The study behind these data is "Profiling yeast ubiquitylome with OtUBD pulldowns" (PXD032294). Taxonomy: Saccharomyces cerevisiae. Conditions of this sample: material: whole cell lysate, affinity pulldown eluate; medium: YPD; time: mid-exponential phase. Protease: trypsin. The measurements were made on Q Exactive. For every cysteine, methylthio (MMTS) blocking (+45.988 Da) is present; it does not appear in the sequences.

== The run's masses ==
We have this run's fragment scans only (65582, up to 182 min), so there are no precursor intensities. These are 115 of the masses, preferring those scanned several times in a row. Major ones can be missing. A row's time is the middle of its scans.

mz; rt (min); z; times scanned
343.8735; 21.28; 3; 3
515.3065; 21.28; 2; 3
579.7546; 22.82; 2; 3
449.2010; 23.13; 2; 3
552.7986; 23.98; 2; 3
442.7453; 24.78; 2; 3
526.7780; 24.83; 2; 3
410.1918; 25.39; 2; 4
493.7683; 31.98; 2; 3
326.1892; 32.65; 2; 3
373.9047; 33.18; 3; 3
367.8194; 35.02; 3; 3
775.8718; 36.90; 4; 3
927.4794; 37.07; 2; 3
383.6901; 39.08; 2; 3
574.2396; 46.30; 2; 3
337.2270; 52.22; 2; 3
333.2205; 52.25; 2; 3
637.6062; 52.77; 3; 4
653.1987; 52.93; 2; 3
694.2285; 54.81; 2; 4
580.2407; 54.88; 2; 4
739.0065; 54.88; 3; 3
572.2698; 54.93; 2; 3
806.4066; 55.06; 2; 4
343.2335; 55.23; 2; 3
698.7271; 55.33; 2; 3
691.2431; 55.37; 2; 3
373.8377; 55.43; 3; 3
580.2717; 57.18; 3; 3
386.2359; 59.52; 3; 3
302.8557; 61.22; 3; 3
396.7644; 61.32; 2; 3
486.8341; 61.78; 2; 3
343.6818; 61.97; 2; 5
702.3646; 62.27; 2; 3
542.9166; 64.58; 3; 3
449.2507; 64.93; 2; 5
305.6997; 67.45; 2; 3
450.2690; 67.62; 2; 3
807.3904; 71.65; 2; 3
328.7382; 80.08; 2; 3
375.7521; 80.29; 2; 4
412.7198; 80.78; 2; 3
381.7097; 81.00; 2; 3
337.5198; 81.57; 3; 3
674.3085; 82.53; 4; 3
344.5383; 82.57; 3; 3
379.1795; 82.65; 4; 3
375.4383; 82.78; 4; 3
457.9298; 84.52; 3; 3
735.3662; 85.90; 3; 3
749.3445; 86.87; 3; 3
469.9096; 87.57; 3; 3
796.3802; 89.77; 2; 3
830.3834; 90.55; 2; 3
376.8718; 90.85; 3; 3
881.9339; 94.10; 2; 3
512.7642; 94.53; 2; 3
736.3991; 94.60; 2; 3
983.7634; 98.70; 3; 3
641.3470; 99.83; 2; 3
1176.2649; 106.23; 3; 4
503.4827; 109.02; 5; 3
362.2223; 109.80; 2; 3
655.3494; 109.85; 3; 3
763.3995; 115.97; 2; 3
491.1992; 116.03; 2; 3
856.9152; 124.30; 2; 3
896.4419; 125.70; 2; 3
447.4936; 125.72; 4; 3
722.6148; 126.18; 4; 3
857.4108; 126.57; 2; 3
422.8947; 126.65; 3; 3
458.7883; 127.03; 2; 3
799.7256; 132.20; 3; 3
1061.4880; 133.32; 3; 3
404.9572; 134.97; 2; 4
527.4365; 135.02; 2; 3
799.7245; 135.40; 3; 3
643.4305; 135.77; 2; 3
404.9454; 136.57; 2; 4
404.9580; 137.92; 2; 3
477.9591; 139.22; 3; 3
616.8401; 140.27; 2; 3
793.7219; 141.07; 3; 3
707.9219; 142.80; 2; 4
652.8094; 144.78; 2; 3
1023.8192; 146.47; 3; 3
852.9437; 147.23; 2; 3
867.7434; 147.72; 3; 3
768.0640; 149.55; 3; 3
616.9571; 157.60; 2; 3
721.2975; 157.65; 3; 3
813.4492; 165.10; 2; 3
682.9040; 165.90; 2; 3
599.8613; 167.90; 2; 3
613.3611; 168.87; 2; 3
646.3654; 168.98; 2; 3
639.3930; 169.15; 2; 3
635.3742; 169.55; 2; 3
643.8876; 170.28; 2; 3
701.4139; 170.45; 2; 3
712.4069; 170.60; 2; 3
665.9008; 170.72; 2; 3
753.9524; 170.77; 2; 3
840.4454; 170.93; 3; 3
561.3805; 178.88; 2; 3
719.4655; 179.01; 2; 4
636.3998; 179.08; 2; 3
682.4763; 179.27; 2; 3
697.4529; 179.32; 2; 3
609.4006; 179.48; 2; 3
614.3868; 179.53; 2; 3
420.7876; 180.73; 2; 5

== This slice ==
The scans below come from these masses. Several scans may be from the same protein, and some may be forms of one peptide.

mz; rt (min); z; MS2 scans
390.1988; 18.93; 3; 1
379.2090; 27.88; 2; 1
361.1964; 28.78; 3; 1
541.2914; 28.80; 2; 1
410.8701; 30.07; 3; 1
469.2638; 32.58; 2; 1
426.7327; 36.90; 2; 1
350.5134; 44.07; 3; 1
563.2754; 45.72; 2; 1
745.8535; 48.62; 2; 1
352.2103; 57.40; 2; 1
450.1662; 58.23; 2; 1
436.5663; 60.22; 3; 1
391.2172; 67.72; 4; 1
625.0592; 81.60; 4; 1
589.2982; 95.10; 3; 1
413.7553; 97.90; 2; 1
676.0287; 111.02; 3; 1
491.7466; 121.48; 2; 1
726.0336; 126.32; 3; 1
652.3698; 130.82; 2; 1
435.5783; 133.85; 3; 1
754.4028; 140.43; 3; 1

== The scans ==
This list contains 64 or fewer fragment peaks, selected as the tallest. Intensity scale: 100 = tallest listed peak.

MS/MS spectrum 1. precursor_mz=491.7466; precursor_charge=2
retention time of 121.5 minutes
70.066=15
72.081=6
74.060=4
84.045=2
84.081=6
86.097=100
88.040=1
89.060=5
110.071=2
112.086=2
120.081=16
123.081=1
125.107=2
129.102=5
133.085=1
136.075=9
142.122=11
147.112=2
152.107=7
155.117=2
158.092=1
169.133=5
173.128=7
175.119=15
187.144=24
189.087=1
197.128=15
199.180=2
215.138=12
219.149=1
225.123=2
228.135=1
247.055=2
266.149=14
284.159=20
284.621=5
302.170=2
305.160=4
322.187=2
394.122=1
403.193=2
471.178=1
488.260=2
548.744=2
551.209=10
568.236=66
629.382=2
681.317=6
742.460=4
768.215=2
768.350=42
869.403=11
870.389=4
Peak assignments: {"175.119": "y1 +R", "322.187": "y2 +F", "471.178": "y3 +C", "568.236": "y4 +P", "284.621": "y4^2+", "681.317": "y5 +I", "768.350": "y6 +S", "869.403": "y7 +T", "215.138": "b2 +LT", "302.170": "b3 +S", "158.092": "y1-NH3", "305.160": "y2-NH3", "551.209": "y4-NH3", "197.128": "b2-H2O", "284.159": "b3-H2O", "187.144": "a2", "189.087": "int(TS)", "247.055": "int(PC)", "394.122": "int(PCF)", "70.066": "P immonium", "74.060": "T immonium", "86.097": "L/I immonium", "112.086": "R-NH3 immonium", "120.081": "F immonium"}
Best match: LTSIPCFR
How sure: 99%
From: Cytochrome c oxidase assembly protein COX20, mitochondrial (COX20, Q04935)

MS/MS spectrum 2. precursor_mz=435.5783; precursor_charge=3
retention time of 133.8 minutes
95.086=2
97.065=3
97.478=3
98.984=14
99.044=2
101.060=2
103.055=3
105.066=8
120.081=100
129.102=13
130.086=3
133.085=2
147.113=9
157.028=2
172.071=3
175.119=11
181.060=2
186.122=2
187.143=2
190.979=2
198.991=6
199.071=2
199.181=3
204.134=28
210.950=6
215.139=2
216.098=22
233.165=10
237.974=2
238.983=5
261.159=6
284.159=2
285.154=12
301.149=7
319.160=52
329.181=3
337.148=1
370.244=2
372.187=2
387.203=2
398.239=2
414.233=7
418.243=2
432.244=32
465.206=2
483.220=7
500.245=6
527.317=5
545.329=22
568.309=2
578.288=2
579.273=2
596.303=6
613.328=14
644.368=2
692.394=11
Peak assignments: {"147.113": "y1 +K", "204.134": "y2 +G", "319.160": "y3 +N[Deamidated]", "432.244": "y4 +L", "545.329": "y5 +L", "692.394": "y6 +F", "216.098": "b2 +SQ", "329.181": "b3 +I", "500.245": "b5 +GN", "613.328": "b6 +I", "129.102": "y1-H2O", "130.086": "y1-NH3", "186.122": "y2-H2O", "301.149": "y3-H2O", "414.233": "y4-H2O", "199.071": "b2-NH3", "483.220": "b5-NH3", "596.303": "b6-NH3", "172.071": "int(GN)", "233.165": "int(IF-CO)", "261.159": "int(IF)", "285.154": "int(IGN)", "398.239": "int(IGNI)", "120.081": "F immonium"}
Best match: SQIGNIFLLN[Deamidated]GK
How sure: 99%
From: Transposon Ty1-JR1 Gag-Pol polyprotein (TY1B-JR1, P47098) (or a close relative)

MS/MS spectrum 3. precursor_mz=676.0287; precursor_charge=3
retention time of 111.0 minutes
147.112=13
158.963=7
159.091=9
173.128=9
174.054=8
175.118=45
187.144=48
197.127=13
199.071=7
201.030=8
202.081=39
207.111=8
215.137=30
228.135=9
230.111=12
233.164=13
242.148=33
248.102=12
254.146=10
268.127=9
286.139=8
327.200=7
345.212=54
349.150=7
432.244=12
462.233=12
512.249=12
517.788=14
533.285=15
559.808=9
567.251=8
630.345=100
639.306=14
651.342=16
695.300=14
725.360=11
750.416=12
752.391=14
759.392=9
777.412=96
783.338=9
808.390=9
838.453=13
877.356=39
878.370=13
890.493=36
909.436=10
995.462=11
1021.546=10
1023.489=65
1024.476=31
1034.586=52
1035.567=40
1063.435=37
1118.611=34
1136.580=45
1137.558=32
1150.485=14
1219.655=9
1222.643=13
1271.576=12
Peak assignments: {"147.112": "y1 +K", "345.212": "y3 +PT", "432.244": "y4 +S", "533.285": "y5 +T", "630.345": "y6 +P", "777.412": "y7 +F", "890.493": "y8 +I", "242.148": "b2 +IQ", "695.300": "b6", "808.390": "b7 +I", "909.436": "b8 +T", "1023.489": "b9 +N", "512.249": "b9^2+", "1136.580": "b10 +I", "327.200": "y3-H2O", "759.392": "y7-H2O", "187.144": "int(IT-CO)", "197.127": "int(IT-H2O)", "202.081": "int(NS)", "215.137": "int(IT)", "228.135": "int(NI)", "268.127": "int(PTS-H2O)", "286.139": "int(PTS)"}
Best match: IQNSDHITNIIFPTSPTK
How sure: 90%
From: Filament protein FIN1 (FIN1, Q03898)

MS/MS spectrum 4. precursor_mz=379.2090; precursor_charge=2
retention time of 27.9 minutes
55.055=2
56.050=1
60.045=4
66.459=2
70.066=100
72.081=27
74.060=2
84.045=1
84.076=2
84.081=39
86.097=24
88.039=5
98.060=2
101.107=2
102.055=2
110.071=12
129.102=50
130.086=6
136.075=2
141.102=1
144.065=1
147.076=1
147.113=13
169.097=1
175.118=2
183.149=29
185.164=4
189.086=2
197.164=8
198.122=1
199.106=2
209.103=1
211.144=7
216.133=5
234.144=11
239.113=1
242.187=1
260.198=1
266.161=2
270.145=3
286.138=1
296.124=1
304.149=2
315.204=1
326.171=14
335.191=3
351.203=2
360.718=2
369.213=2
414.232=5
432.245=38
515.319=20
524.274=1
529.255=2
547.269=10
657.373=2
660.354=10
Peak assignments: {"147.113": "y1 +K", "234.144": "y2 +S", "335.191": "y3 +T", "432.245": "y4 +P", "547.269": "y5 +D", "660.354": "y6 +L", "211.144": "b2 +PL", "326.171": "b3 +D", "524.274": "b5 +PT", "129.102": "y1-H2O", "130.086": "y1-NH3", "216.133": "y2-H2O", "414.232": "y4-H2O", "529.255": "y5-H2O", "183.149": "a2", "189.086": "int(TS)", "199.106": "int(PT)", "286.138": "int(PTS)", "60.045": "S immonium", "70.066": "P immonium", "74.060": "T immonium", "84.081": "K-NH3 immonium", "86.097": "L/I immonium", "88.039": "D immonium", "101.107": "K immonium"}
Best match: PLDPTSK
How sure: 99%
From: Elongation factor 2 (EFT1, P32324)

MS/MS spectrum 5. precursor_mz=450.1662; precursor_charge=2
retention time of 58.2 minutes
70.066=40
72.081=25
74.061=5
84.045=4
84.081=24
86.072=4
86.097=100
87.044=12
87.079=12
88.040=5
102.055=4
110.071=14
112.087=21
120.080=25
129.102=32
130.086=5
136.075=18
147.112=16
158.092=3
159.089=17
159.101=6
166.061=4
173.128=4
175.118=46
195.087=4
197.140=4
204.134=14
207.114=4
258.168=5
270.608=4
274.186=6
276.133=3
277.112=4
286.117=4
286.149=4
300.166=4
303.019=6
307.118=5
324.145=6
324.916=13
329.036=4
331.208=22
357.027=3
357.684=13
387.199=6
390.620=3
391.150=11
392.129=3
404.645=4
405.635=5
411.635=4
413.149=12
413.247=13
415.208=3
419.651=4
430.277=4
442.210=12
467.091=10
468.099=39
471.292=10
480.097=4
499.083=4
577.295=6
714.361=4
Peak assignments: no assignments
Best match: not identified

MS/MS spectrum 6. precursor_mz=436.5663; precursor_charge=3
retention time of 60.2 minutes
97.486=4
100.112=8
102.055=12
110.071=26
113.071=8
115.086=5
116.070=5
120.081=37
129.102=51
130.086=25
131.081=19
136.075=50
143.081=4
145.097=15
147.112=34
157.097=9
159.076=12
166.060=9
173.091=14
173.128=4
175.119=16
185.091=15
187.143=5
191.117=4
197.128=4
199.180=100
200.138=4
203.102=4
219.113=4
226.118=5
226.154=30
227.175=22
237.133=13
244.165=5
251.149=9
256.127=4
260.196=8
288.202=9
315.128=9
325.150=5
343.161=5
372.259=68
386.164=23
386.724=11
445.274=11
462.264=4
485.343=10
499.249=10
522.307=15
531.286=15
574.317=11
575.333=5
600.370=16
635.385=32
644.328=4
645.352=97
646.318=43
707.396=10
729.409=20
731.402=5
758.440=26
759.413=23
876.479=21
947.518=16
Peak assignments: {"147.112": "y1 +K", "372.259": "y3 +PK", "485.343": "y4 +I", "600.370": "y5 +D", "729.409": "y6 +E", "876.479": "y7 +F", "947.518": "y8 +A", "159.076": "b2 +AS", "129.102": "y1-H2O", "130.086": "y1-NH3", "343.161": "b4-H2O", "131.081": "a2", "102.055": "E immonium", "120.081": "F immonium"}
Best match: ASTTAFEDIPKK
How sure: 99%
From: Phospholipid-transporting ATPase accessory subunit CDC50 (CDC50, P25656)

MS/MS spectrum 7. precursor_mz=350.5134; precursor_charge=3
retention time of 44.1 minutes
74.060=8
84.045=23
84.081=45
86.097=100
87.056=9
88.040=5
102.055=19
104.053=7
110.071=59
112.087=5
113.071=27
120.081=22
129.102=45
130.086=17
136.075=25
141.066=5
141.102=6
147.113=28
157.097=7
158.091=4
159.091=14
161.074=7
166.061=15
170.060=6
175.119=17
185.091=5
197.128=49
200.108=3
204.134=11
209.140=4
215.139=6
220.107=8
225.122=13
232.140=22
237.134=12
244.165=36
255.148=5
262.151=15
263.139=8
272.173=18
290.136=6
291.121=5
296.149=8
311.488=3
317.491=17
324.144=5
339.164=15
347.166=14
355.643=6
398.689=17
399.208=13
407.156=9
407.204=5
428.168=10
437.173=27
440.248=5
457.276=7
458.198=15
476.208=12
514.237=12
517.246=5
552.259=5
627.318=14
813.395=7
Peak assignments: {"175.119": "y1 +R", "262.151": "y2 +S", "399.208": "y3 +H", "200.108": "y3^2+", "514.237": "y4 +D", "627.318": "y5 +L", "813.395": "y6 +W", "407.204": "y6^2+", "317.491": "y7^3+ +H", "237.134": "b2 +VH", "158.091": "y1-NH3", "398.689": "y6-NH3^2+", "209.140": "a2", "552.259": "int(HWLD)", "86.097": "L/I immonium", "88.040": "D immonium", "110.071": "H immonium", "112.087": "R-NH3 immonium", "159.091": "W immonium"}
Best match: VHWLDHSR
How sure: 99%
From: Glutathione S-transferase 1 (GTT1, P40582)

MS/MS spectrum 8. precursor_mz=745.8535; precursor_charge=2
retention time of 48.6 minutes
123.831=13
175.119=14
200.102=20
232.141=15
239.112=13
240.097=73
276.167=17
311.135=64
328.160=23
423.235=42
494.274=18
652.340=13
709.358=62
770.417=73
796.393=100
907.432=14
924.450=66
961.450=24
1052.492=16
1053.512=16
Peak assignments: {"175.119": "y1 +R", "276.167": "y2 +T", "423.235": "y3 +F", "494.274": "y4 +A", "652.340": "y6 +GT", "709.358": "y7 +G", "796.393": "y8 +S", "924.450": "y9 +Q", "240.097": "b2 +[Gln->pyro-Glu]-QQ", "311.135": "b3 +A", "907.432": "y9-NH3", "200.102": "int(QA)", "328.160": "int(QAQ)"}
Best match: [Gln->pyro-Glu]-QQAQQQSGGTAFTR
How sure: 99%
From: General negative regulator of transcription subunit 4 (MOT2, P34909)

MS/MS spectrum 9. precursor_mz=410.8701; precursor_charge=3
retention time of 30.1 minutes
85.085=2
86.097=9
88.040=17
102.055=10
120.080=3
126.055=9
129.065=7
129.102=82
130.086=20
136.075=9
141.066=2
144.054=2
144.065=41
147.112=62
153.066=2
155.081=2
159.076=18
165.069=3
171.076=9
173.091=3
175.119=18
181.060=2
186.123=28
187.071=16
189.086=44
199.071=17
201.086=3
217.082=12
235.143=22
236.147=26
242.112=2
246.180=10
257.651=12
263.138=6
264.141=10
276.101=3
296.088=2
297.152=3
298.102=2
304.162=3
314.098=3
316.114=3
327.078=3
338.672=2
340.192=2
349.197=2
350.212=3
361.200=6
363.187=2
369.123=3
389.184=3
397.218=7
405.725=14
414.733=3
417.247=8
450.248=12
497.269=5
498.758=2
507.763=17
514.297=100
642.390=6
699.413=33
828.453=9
Peak assignments: {"175.119": "y1 +R", "304.162": "y2 +E", "417.247": "y3 +L", "514.297": "y4 +P", "257.651": "y4^2+", "642.390": "y5 +K", "699.413": "y6 +G", "350.212": "y6^2+", "828.453": "y7 +E", "414.733": "y7^2+", "450.248": "y8^2+ +A", "507.763": "y9^2+ +D", "217.082": "b2 +DT", "497.269": "y4-NH3", "405.725": "y7-H2O^2+", "498.758": "y9-H2O^2+", "199.071": "b2-H2O", "314.098": "b3-H2O", "88.040": "a1", "189.086": "a2", "159.076": "int(DA-CO)", "173.091": "int(AE-CO)", "186.123": "int(GK)", "187.071": "int(DA)", "201.086": "int(AE)", "298.102": "int(DAE-H2O)", "316.114": "int(DAE)", "86.097": "L/I immonium", "102.055": "E immonium"}
Best match: DTDAEGKPLER
How sure: 99%
From: Elongation factor 2 (EFT1, P32324)

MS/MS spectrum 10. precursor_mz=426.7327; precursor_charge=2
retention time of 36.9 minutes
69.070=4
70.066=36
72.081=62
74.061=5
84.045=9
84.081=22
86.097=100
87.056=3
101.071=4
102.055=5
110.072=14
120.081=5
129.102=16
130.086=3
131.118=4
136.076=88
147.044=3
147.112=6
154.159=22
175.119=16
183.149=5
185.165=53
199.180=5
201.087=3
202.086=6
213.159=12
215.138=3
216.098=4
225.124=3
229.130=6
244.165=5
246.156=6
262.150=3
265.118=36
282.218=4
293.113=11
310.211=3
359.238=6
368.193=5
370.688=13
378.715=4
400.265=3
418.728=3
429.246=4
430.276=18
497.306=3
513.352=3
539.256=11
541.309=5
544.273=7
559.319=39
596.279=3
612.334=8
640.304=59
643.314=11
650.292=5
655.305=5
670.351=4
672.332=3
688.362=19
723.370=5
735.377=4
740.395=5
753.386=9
Peak assignments: {"175.119": "y1 +R", "262.150": "y2 +S", "539.256": "y4 +NY", "640.304": "y5 +T", "753.386": "y6 +L", "213.159": "b2 +VL", "735.377": "y6-H2O", "368.193": "y6-H2O^2+", "185.165": "a2", "215.138": "int(LT)", "216.098": "int(TN)", "72.081": "V immonium", "74.061": "T immonium", "86.097": "L/I immonium", "87.056": "N immonium", "136.076": "Y immonium"}
Best match: VLTNYSR
How sure: 98%
From: Cytochrome c oxidase assembly protein COX20, mitochondrial (COX20, Q04935)
Another precursor seems to contribute: YEEAIAR, charge 2, m/z 426.22; its peaks: y2 246.156, b2 293.113, y3 359.238, y4 430.276, y5 559.319, y6 688.362

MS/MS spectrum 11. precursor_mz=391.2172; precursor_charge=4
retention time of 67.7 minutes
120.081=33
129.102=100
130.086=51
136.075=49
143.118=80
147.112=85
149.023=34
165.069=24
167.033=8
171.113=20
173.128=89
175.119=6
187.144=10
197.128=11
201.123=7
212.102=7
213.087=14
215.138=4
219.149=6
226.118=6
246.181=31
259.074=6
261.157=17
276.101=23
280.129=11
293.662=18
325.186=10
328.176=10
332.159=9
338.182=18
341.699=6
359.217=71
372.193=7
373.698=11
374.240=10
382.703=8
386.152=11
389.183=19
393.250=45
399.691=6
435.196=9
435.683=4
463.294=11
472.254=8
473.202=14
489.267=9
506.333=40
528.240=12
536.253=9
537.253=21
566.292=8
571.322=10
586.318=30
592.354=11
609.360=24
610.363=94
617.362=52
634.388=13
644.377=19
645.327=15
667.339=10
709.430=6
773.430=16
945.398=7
Peak assignments: {"147.112": "y1 +K", "246.181": "y2 +V", "374.240": "y3 +Q", "489.267": "y4 +D", "213.087": "b2 +[Gln->pyro-Glu]-QT", "586.318": "b5 +LLF", "129.102": "y1-H2O", "130.086": "y1-NH3", "120.081": "F immonium"}
Best match: [Gln->pyro-Glu]-QTLLFTATITDQVK
How sure: 90%
From: ATP-dependent RNA helicase DBP8 (DBP8, P38719)

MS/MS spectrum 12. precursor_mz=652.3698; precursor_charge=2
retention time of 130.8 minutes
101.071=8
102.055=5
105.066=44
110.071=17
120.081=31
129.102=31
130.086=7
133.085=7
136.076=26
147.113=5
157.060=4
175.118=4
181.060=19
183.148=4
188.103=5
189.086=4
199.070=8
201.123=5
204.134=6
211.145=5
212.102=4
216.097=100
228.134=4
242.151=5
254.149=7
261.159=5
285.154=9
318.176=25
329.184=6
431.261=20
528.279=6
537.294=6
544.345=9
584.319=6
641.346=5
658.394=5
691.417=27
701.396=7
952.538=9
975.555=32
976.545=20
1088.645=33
Against scan 2, the neutral mass is about 0.99 Da lighter. Shared peaks include that scan's b2, b3, y1 and y2. Shifted by that mass: scan 2's y3 to 318.176, y4 to 431.261, y5 to 544.345, y6 to 691.417.
Peak assignments: {"147.113": "y1 +K", "204.134": "y2 +G", "318.176": "y3 +N", "431.261": "y4 +L", "544.345": "y5 +L", "691.417": "y6 +F", "975.555": "y9 +GNI", "1088.645": "y10 +I", "216.097": "b2 +SQ", "329.184": "b3 +I", "129.102": "y1-H2O", "130.086": "y1-NH3", "199.070": "b2-NH3", "188.103": "a2", "228.134": "int(NI)", "242.151": "int(QI)", "261.159": "int(IF)", "285.154": "int(IGN)", "101.071": "Q immonium", "120.081": "F immonium"}
Best match: SQIGNIFLLNGK
How sure: 99%
From: Transposon Ty1-JR1 Gag-Pol polyprotein (TY1B-JR1, P47098) (or a close relative)

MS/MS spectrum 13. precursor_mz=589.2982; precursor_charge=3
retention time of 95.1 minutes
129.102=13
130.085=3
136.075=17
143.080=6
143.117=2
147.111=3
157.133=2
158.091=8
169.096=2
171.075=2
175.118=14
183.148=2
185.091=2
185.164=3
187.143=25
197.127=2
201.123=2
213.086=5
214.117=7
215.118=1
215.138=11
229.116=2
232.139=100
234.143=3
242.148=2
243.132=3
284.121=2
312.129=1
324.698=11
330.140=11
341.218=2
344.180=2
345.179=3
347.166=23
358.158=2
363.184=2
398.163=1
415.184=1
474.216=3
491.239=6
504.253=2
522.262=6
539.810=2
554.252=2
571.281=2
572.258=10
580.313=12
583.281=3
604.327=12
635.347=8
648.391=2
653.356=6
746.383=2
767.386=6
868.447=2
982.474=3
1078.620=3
Peak assignments: {"147.111": "y1 +K", "234.143": "y2 +S", "363.184": "y3 +E", "491.239": "y4 +Q", "604.327": "y5 +L", "767.386": "y6 +Y", "982.474": "y8 +NT", "201.123": "b2 +SL", "653.356": "b6", "129.102": "y1-H2O", "130.085": "y1-NH3", "474.216": "y4-NH3", "522.262": "b5-H2O", "635.347": "b6-H2O", "136.075": "Y immonium"}
Best match: SLHTTIMNTYLQESK
How sure: 99%
From: Nonsense-mediated mRNA decay factor EBS1 (EBS1, Q03466)

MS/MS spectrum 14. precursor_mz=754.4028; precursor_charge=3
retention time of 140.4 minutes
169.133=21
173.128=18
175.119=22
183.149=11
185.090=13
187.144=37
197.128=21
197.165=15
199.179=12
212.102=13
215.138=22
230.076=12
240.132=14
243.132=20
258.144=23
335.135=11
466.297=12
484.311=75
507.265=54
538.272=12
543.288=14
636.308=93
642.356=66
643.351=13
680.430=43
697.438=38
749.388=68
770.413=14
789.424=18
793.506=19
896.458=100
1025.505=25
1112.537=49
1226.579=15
Peak assignments: {"175.119": "y1 +R", "507.265": "y4 +ANF", "636.308": "y5 +E", "749.388": "y6 +L", "896.458": "y7 +F", "1025.505": "y8 +E", "1112.537": "y9 +S", "1226.579": "y10 +N", "258.144": "b2 +KE", "484.311": "b4 +LI", "680.430": "b6 +PV", "793.506": "b7 +I", "240.132": "b2-H2O", "466.297": "b4-H2O", "169.133": "int(PV-CO)", "197.128": "int(PV)", "215.138": "int(EL-CO)", "243.132": "int(EL)"}
Best match: KELIPVINQNSEFLEANFR
How sure: 99%
From: Antiviral helicase SKI2 (SKI2, P35207)

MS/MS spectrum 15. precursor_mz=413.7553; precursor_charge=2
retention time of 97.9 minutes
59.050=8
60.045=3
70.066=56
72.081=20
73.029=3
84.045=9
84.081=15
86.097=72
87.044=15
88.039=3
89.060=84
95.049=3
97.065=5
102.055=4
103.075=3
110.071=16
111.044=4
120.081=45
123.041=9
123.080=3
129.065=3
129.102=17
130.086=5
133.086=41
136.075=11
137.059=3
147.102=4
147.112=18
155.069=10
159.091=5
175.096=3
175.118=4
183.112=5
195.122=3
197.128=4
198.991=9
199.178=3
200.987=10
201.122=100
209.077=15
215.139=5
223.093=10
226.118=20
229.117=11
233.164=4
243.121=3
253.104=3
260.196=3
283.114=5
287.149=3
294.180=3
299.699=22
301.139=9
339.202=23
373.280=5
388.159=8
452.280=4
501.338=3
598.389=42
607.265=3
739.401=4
Peak assignments: {"147.112": "y1 +K", "260.196": "y2 +L", "373.280": "y3 +I", "501.338": "y4 +Q", "598.389": "y5 +P", "299.699": "y5^2+", "229.117": "b2 +DL", "129.102": "y1-H2O", "130.086": "y1-NH3", "88.039": "a1", "201.122": "a2", "226.118": "int(PQ)", "339.202": "int(LPQ)", "70.066": "P immonium", "84.045": "Q-NH3 immonium", "84.081": "K-NH3 immonium", "86.097": "L/I immonium"}
Best match: DLPQILK
How sure: 85%
Could also be: DLPQLIK 15%
I/L variants: identical fragment masses.
From: Antiviral helicase SKI2 (SKI2, P35207) (or a close relative)

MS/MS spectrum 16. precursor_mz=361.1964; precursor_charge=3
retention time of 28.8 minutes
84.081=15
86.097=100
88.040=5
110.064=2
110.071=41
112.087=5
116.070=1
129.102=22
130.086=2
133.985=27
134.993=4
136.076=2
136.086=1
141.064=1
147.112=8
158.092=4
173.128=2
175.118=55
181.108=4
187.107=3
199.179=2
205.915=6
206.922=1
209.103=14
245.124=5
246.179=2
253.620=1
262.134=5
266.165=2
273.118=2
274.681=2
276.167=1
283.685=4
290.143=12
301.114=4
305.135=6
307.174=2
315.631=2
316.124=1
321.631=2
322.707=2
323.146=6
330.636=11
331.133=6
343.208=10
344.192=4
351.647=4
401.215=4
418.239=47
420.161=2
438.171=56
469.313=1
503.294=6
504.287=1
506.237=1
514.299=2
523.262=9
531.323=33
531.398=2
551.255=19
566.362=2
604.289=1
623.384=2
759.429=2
Peak assignments: {"175.118": "y1 +R", "290.143": "y2 +D", "418.239": "y3 +K", "531.323": "y4 +I", "266.165": "y4^2+", "322.707": "y5^2+ +I", "759.429": "y6 +D", "209.103": "b2 +HA", "323.146": "b3 +N", "438.171": "b4 +D", "551.255": "b5 +I", "158.092": "y1-NH3", "273.118": "y2-NH3", "401.215": "y3-NH3", "514.299": "y4-NH3", "305.135": "b3-H2O", "420.161": "b4-H2O", "181.108": "a2", "523.262": "a5", "301.114": "int(AND)", "84.081": "K-NH3 immonium", "86.097": "L/I immonium", "88.040": "D immonium", "110.071": "H immonium", "112.087": "R-NH3 immonium"}
Best match: HANDIIKDR
How sure: 99%
From: Antiviral helicase SKI2 (SKI2, P35207)

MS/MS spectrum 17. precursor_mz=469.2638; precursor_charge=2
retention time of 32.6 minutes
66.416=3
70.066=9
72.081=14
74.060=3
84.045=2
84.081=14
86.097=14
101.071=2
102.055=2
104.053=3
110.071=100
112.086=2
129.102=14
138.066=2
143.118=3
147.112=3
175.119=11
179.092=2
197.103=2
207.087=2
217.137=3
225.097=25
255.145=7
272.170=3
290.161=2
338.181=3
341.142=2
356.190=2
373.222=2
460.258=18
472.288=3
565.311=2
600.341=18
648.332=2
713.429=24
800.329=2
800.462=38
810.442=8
Peak assignments: {"175.119": "y1 +R", "272.170": "y2 +P", "373.222": "y3 +T", "472.288": "y4 +V", "600.341": "y5 +Q", "713.429": "y6 +I", "800.462": "y7 +S", "225.097": "b2 +HS", "338.181": "b3 +I", "565.311": "b5 +QV", "255.145": "y2-NH3", "356.190": "y3-NH3", "207.087": "b2-H2O", "197.103": "a2", "460.258": "precursor-H2O^2+", "70.066": "P immonium", "72.081": "V immonium", "74.060": "T immonium", "84.045": "Q-NH3 immonium", "86.097": "L/I immonium", "101.071": "Q immonium", "110.071": "H immonium", "112.086": "R-NH3 immonium"}
Best match: HSIQVTPR
How sure: 99%
From: Filament protein FIN1 (FIN1, Q03898)

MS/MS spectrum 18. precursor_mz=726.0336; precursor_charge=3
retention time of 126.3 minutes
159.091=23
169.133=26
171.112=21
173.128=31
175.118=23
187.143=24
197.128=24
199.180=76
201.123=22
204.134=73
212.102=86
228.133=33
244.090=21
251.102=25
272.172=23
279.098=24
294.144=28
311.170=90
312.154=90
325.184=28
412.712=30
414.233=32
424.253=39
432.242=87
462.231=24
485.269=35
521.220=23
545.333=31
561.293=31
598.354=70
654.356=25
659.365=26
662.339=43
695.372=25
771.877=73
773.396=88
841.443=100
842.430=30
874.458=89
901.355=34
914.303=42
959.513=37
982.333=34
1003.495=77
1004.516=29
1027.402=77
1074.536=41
Peak assignments: {"204.134": "y2 +GK", "432.242": "y4 +LD", "545.333": "y5 +I", "659.365": "y6 +N", "874.458": "y8 +TN", "1003.495": "y9 +E", "1074.536": "y10 +A", "414.233": "b4", "485.269": "b5 +A", "598.354": "b6 +L", "841.443": "b8 +NE", "325.184": "b3-H2O", "695.372": "b7-NH3", "412.712": "b8-NH3^2+"}
Best match: KDVAALNEFNAETNNILDGK
How sure: 99%
From: Antiviral helicase SKI2 (SKI2, P35207)

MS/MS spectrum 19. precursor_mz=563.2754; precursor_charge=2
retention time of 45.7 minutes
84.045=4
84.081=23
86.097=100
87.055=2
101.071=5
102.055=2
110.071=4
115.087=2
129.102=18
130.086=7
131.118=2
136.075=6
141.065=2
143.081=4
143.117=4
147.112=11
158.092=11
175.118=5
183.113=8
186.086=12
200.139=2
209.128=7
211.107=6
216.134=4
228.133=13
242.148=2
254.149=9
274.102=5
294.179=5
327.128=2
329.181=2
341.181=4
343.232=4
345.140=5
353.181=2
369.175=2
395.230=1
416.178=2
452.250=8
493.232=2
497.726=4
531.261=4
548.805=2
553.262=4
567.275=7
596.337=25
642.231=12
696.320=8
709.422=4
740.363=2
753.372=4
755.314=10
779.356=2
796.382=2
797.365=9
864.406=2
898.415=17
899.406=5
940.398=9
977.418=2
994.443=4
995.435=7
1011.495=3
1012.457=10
Peak assignments: {"147.112": "y1 +K", "294.179": "y2 +F", "395.230": "y3 +T", "452.250": "y4 +G", "567.275": "y5 +D", "696.320": "y6 +E", "797.365": "y7 +T", "898.415": "y8 +T", "1012.457": "y9 +N", "228.133": "b2 +IN", "329.181": "b3 +T", "129.102": "y1-H2O", "130.086": "y1-NH3", "779.356": "y7-H2O", "994.443": "y9-H2O", "995.435": "y9-NH3", "497.726": "y9-H2O^2+", "211.107": "b2-NH3", "200.139": "a2", "274.102": "int(DGT)", "84.045": "E-H2O immonium", "84.081": "K-NH3 immonium", "86.097": "L/I immonium", "87.055": "N immonium", "102.055": "E immonium"}
Best match: INTTEDGTFK
How sure: 99%
From: Chitin synthase 1 (CHS1, P08004)
Another precursor seems to contribute: NAGQICSSGSR, charge 2, m/z 563.24; its peaks: y1 175.118, b2 186.086, y5 493.232, y6 642.231, y7 755.314, y9 940.398

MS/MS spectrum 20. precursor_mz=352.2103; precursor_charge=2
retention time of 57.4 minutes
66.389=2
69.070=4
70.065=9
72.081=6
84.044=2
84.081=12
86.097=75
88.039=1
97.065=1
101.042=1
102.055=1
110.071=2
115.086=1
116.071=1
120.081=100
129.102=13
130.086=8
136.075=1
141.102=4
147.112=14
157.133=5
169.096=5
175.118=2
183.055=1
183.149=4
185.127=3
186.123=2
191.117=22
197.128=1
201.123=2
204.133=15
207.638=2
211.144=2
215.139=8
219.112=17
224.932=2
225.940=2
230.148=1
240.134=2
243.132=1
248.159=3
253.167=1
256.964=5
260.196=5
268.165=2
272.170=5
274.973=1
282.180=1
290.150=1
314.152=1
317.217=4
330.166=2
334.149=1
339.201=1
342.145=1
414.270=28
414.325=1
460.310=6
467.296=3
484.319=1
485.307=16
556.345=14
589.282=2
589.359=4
Peak assignments: {"147.112": "y1 +K", "204.133": "y2 +G", "317.217": "y3 +L", "414.270": "y4 +P", "207.638": "y4^2+", "485.307": "y5 +A", "556.345": "y6 +A", "219.112": "b2 +FA", "290.150": "b3 +A", "129.102": "y1-H2O", "130.086": "y1-NH3", "186.123": "y2-H2O", "191.117": "a2", "141.102": "int(AP-CO)", "169.096": "int(AP)", "183.149": "int(PL-CO)", "211.144": "int(PL)", "240.134": "int(AAP)", "268.165": "int(PLG)", "282.180": "int(APL)", "339.201": "int(APLG)", "70.065": "P immonium", "84.081": "K-NH3 immonium", "86.097": "L/I immonium", "120.081": "F immonium"}
Best match: FAAPLGK
How sure: 99%
From: Antiviral helicase SKI2 (SKI2, P35207)

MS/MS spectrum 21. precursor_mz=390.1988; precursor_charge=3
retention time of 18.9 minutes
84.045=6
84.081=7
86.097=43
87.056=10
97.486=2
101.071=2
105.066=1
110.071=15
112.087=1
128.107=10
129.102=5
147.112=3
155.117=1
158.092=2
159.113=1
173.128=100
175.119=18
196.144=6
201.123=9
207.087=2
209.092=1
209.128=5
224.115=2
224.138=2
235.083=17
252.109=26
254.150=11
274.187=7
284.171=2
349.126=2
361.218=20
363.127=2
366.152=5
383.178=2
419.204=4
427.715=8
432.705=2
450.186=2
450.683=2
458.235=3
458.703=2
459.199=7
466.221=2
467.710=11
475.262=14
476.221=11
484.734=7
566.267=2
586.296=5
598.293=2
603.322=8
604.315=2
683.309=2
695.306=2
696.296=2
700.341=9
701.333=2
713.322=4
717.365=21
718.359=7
Peak assignments: {"175.119": "y1 +R", "274.187": "y2 +V", "361.218": "y3 +S", "475.262": "y4 +N", "603.322": "y5 +Q", "717.365": "y6 +N", "427.715": "y7^2+ +H", "484.734": "y8^2+ +N", "201.123": "b2 +SI", "566.267": "b5 +NHN", "158.092": "y1-NH3", "458.235": "y4-NH3", "586.296": "y5-NH3", "700.341": "y6-NH3", "419.204": "y7-NH3^2+", "476.221": "y8-NH3^2+", "173.128": "a2", "224.115": "int(NH-CO)", "252.109": "int(NH)", "366.152": "int(NHN)", "84.045": "Q-NH3 immonium", "86.097": "L/I immonium", "87.056": "N immonium", "101.071": "Q immonium", "110.071": "H immonium", "112.087": "R-NH3 immonium"}
Best match: SINHNQNSVR
How sure: 99%
From: Antiviral helicase SKI2 (SKI2, P35207)

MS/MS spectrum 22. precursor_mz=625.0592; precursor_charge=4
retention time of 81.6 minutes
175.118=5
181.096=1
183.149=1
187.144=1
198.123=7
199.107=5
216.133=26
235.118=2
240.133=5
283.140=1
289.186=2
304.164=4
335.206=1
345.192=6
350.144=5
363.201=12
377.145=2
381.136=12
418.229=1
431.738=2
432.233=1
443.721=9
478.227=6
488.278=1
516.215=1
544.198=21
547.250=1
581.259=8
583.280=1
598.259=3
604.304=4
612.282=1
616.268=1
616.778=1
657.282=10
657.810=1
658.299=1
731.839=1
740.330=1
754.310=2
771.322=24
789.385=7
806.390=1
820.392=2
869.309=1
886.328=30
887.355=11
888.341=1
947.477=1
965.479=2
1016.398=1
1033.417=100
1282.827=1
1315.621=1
Peak assignments: {"289.186": "y3 +AAK", "418.229": "y4 +E", "604.304": "y5 +W", "789.385": "y7 +GQ", "443.721": "y8^2+ +P", "965.479": "b8", "657.810": "b11^2+ +PHD", "806.390": "b14^2+ +PSL", "240.133": "b2-H2O"}
Best match: EKPM[Oxidation]LHNVPHDPSLPGQWEAAK
How sure: 90%
From: Cytochrome c oxidase assembly protein COX20, mitochondrial (COX20, Q04935)

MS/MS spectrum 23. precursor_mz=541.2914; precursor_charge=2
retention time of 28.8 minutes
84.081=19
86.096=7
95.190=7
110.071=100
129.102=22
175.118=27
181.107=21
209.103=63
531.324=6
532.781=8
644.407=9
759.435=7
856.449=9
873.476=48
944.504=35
Same neutral mass as scan 16, in a different charge state and at about the same time. Shared peaks include that scan's b2, y1, y4 and y6.
Peak assignments: {"175.118": "y1 +R", "531.324": "y4 +IKD", "644.407": "y5 +I", "759.435": "y6 +D", "873.476": "y7 +N", "209.103": "b2 +HA", "856.449": "y7-NH3", "181.107": "a2", "532.781": "precursor-NH3^2+", "84.081": "K-NH3 immonium", "86.096": "L/I immonium", "110.071": "H immonium"}
Best match: HANDIIKDR
How sure: 99%
From: Antiviral helicase SKI2 (SKI2, P35207)

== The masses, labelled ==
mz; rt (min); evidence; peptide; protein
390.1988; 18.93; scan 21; SINHNQNSVR; SKI2
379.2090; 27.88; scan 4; PLDPTSK; EFT1
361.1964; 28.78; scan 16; HANDIIKDR; SKI2
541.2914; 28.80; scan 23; HANDIIKDR; SKI2
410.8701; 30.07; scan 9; DTDAEGKPLER; EFT1
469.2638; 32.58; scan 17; HSIQVTPR; FIN1
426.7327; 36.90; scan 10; VLTNYSR; COX20
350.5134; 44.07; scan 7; VHWLDHSR; GTT1
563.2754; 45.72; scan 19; INTTEDGTFK; CHS1
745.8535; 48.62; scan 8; [Gln->pyro-Glu]-QQAQQQSGGTAFTR; MOT2
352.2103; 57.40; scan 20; FAAPLGK; SKI2
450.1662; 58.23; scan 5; unassigned; -
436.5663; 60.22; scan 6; ASTTAFEDIPKK; CDC50
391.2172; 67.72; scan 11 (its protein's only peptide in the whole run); [Gln->pyro-Glu]-QTLLFTATITDQVK; DBP8 (rests on one peptide)
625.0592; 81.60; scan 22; EKPM[Oxidation]LHNVPHDPSLPGQWEAAK; COX20
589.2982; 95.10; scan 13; SLHTTIMNTYLQESK; EBS1
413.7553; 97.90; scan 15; DLPQILK; SKI2 (or a close relative)
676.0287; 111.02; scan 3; IQNSDHITNIIFPTSPTK; FIN1
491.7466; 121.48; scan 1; LTSIPCFR; COX20
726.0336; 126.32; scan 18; KDVAALNEFNAETNNILDGK; SKI2
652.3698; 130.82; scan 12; SQIGNIFLLNGK; TY1B-JR1 (or a close relative)
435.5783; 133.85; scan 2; SQIGNIFLLN[Deamidated]GK; TY1B-JR1 (or a close relative)
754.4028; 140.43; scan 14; KELIPVINQNSEFLEANFR; SKI2

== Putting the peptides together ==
- Scans 1, 10 and 22: 3 peptides of Cytochrome c oxidase assembly protein COX20, mitochondrial (COX20, Q04935). These scans cover residues 28-34, 82-89 and 157-178 of its 205 residues.
- Scans 3 and 17: 2 peptides of Filament protein FIN1 (FIN1, Q03898). These scans cover residues 63-70 and 103-120 of its 291 residues.
- Scans 4 and 9: 2 peptides of Elongation factor 2 (EFT1, P32324). These scans cover residues 261-271 and 808-814 of its 842 residues.
- Scans 14, 15, 16, 18, 20, 21 and 23: 6 peptides of Antiviral helicase SKI2 (SKI2, P35207). These scans cover residues 46-54, 140-149, 516-534, 677-683, 988-994 and 998-1017 of its 1287 residues. 1 of the peptides could also come from a close relative.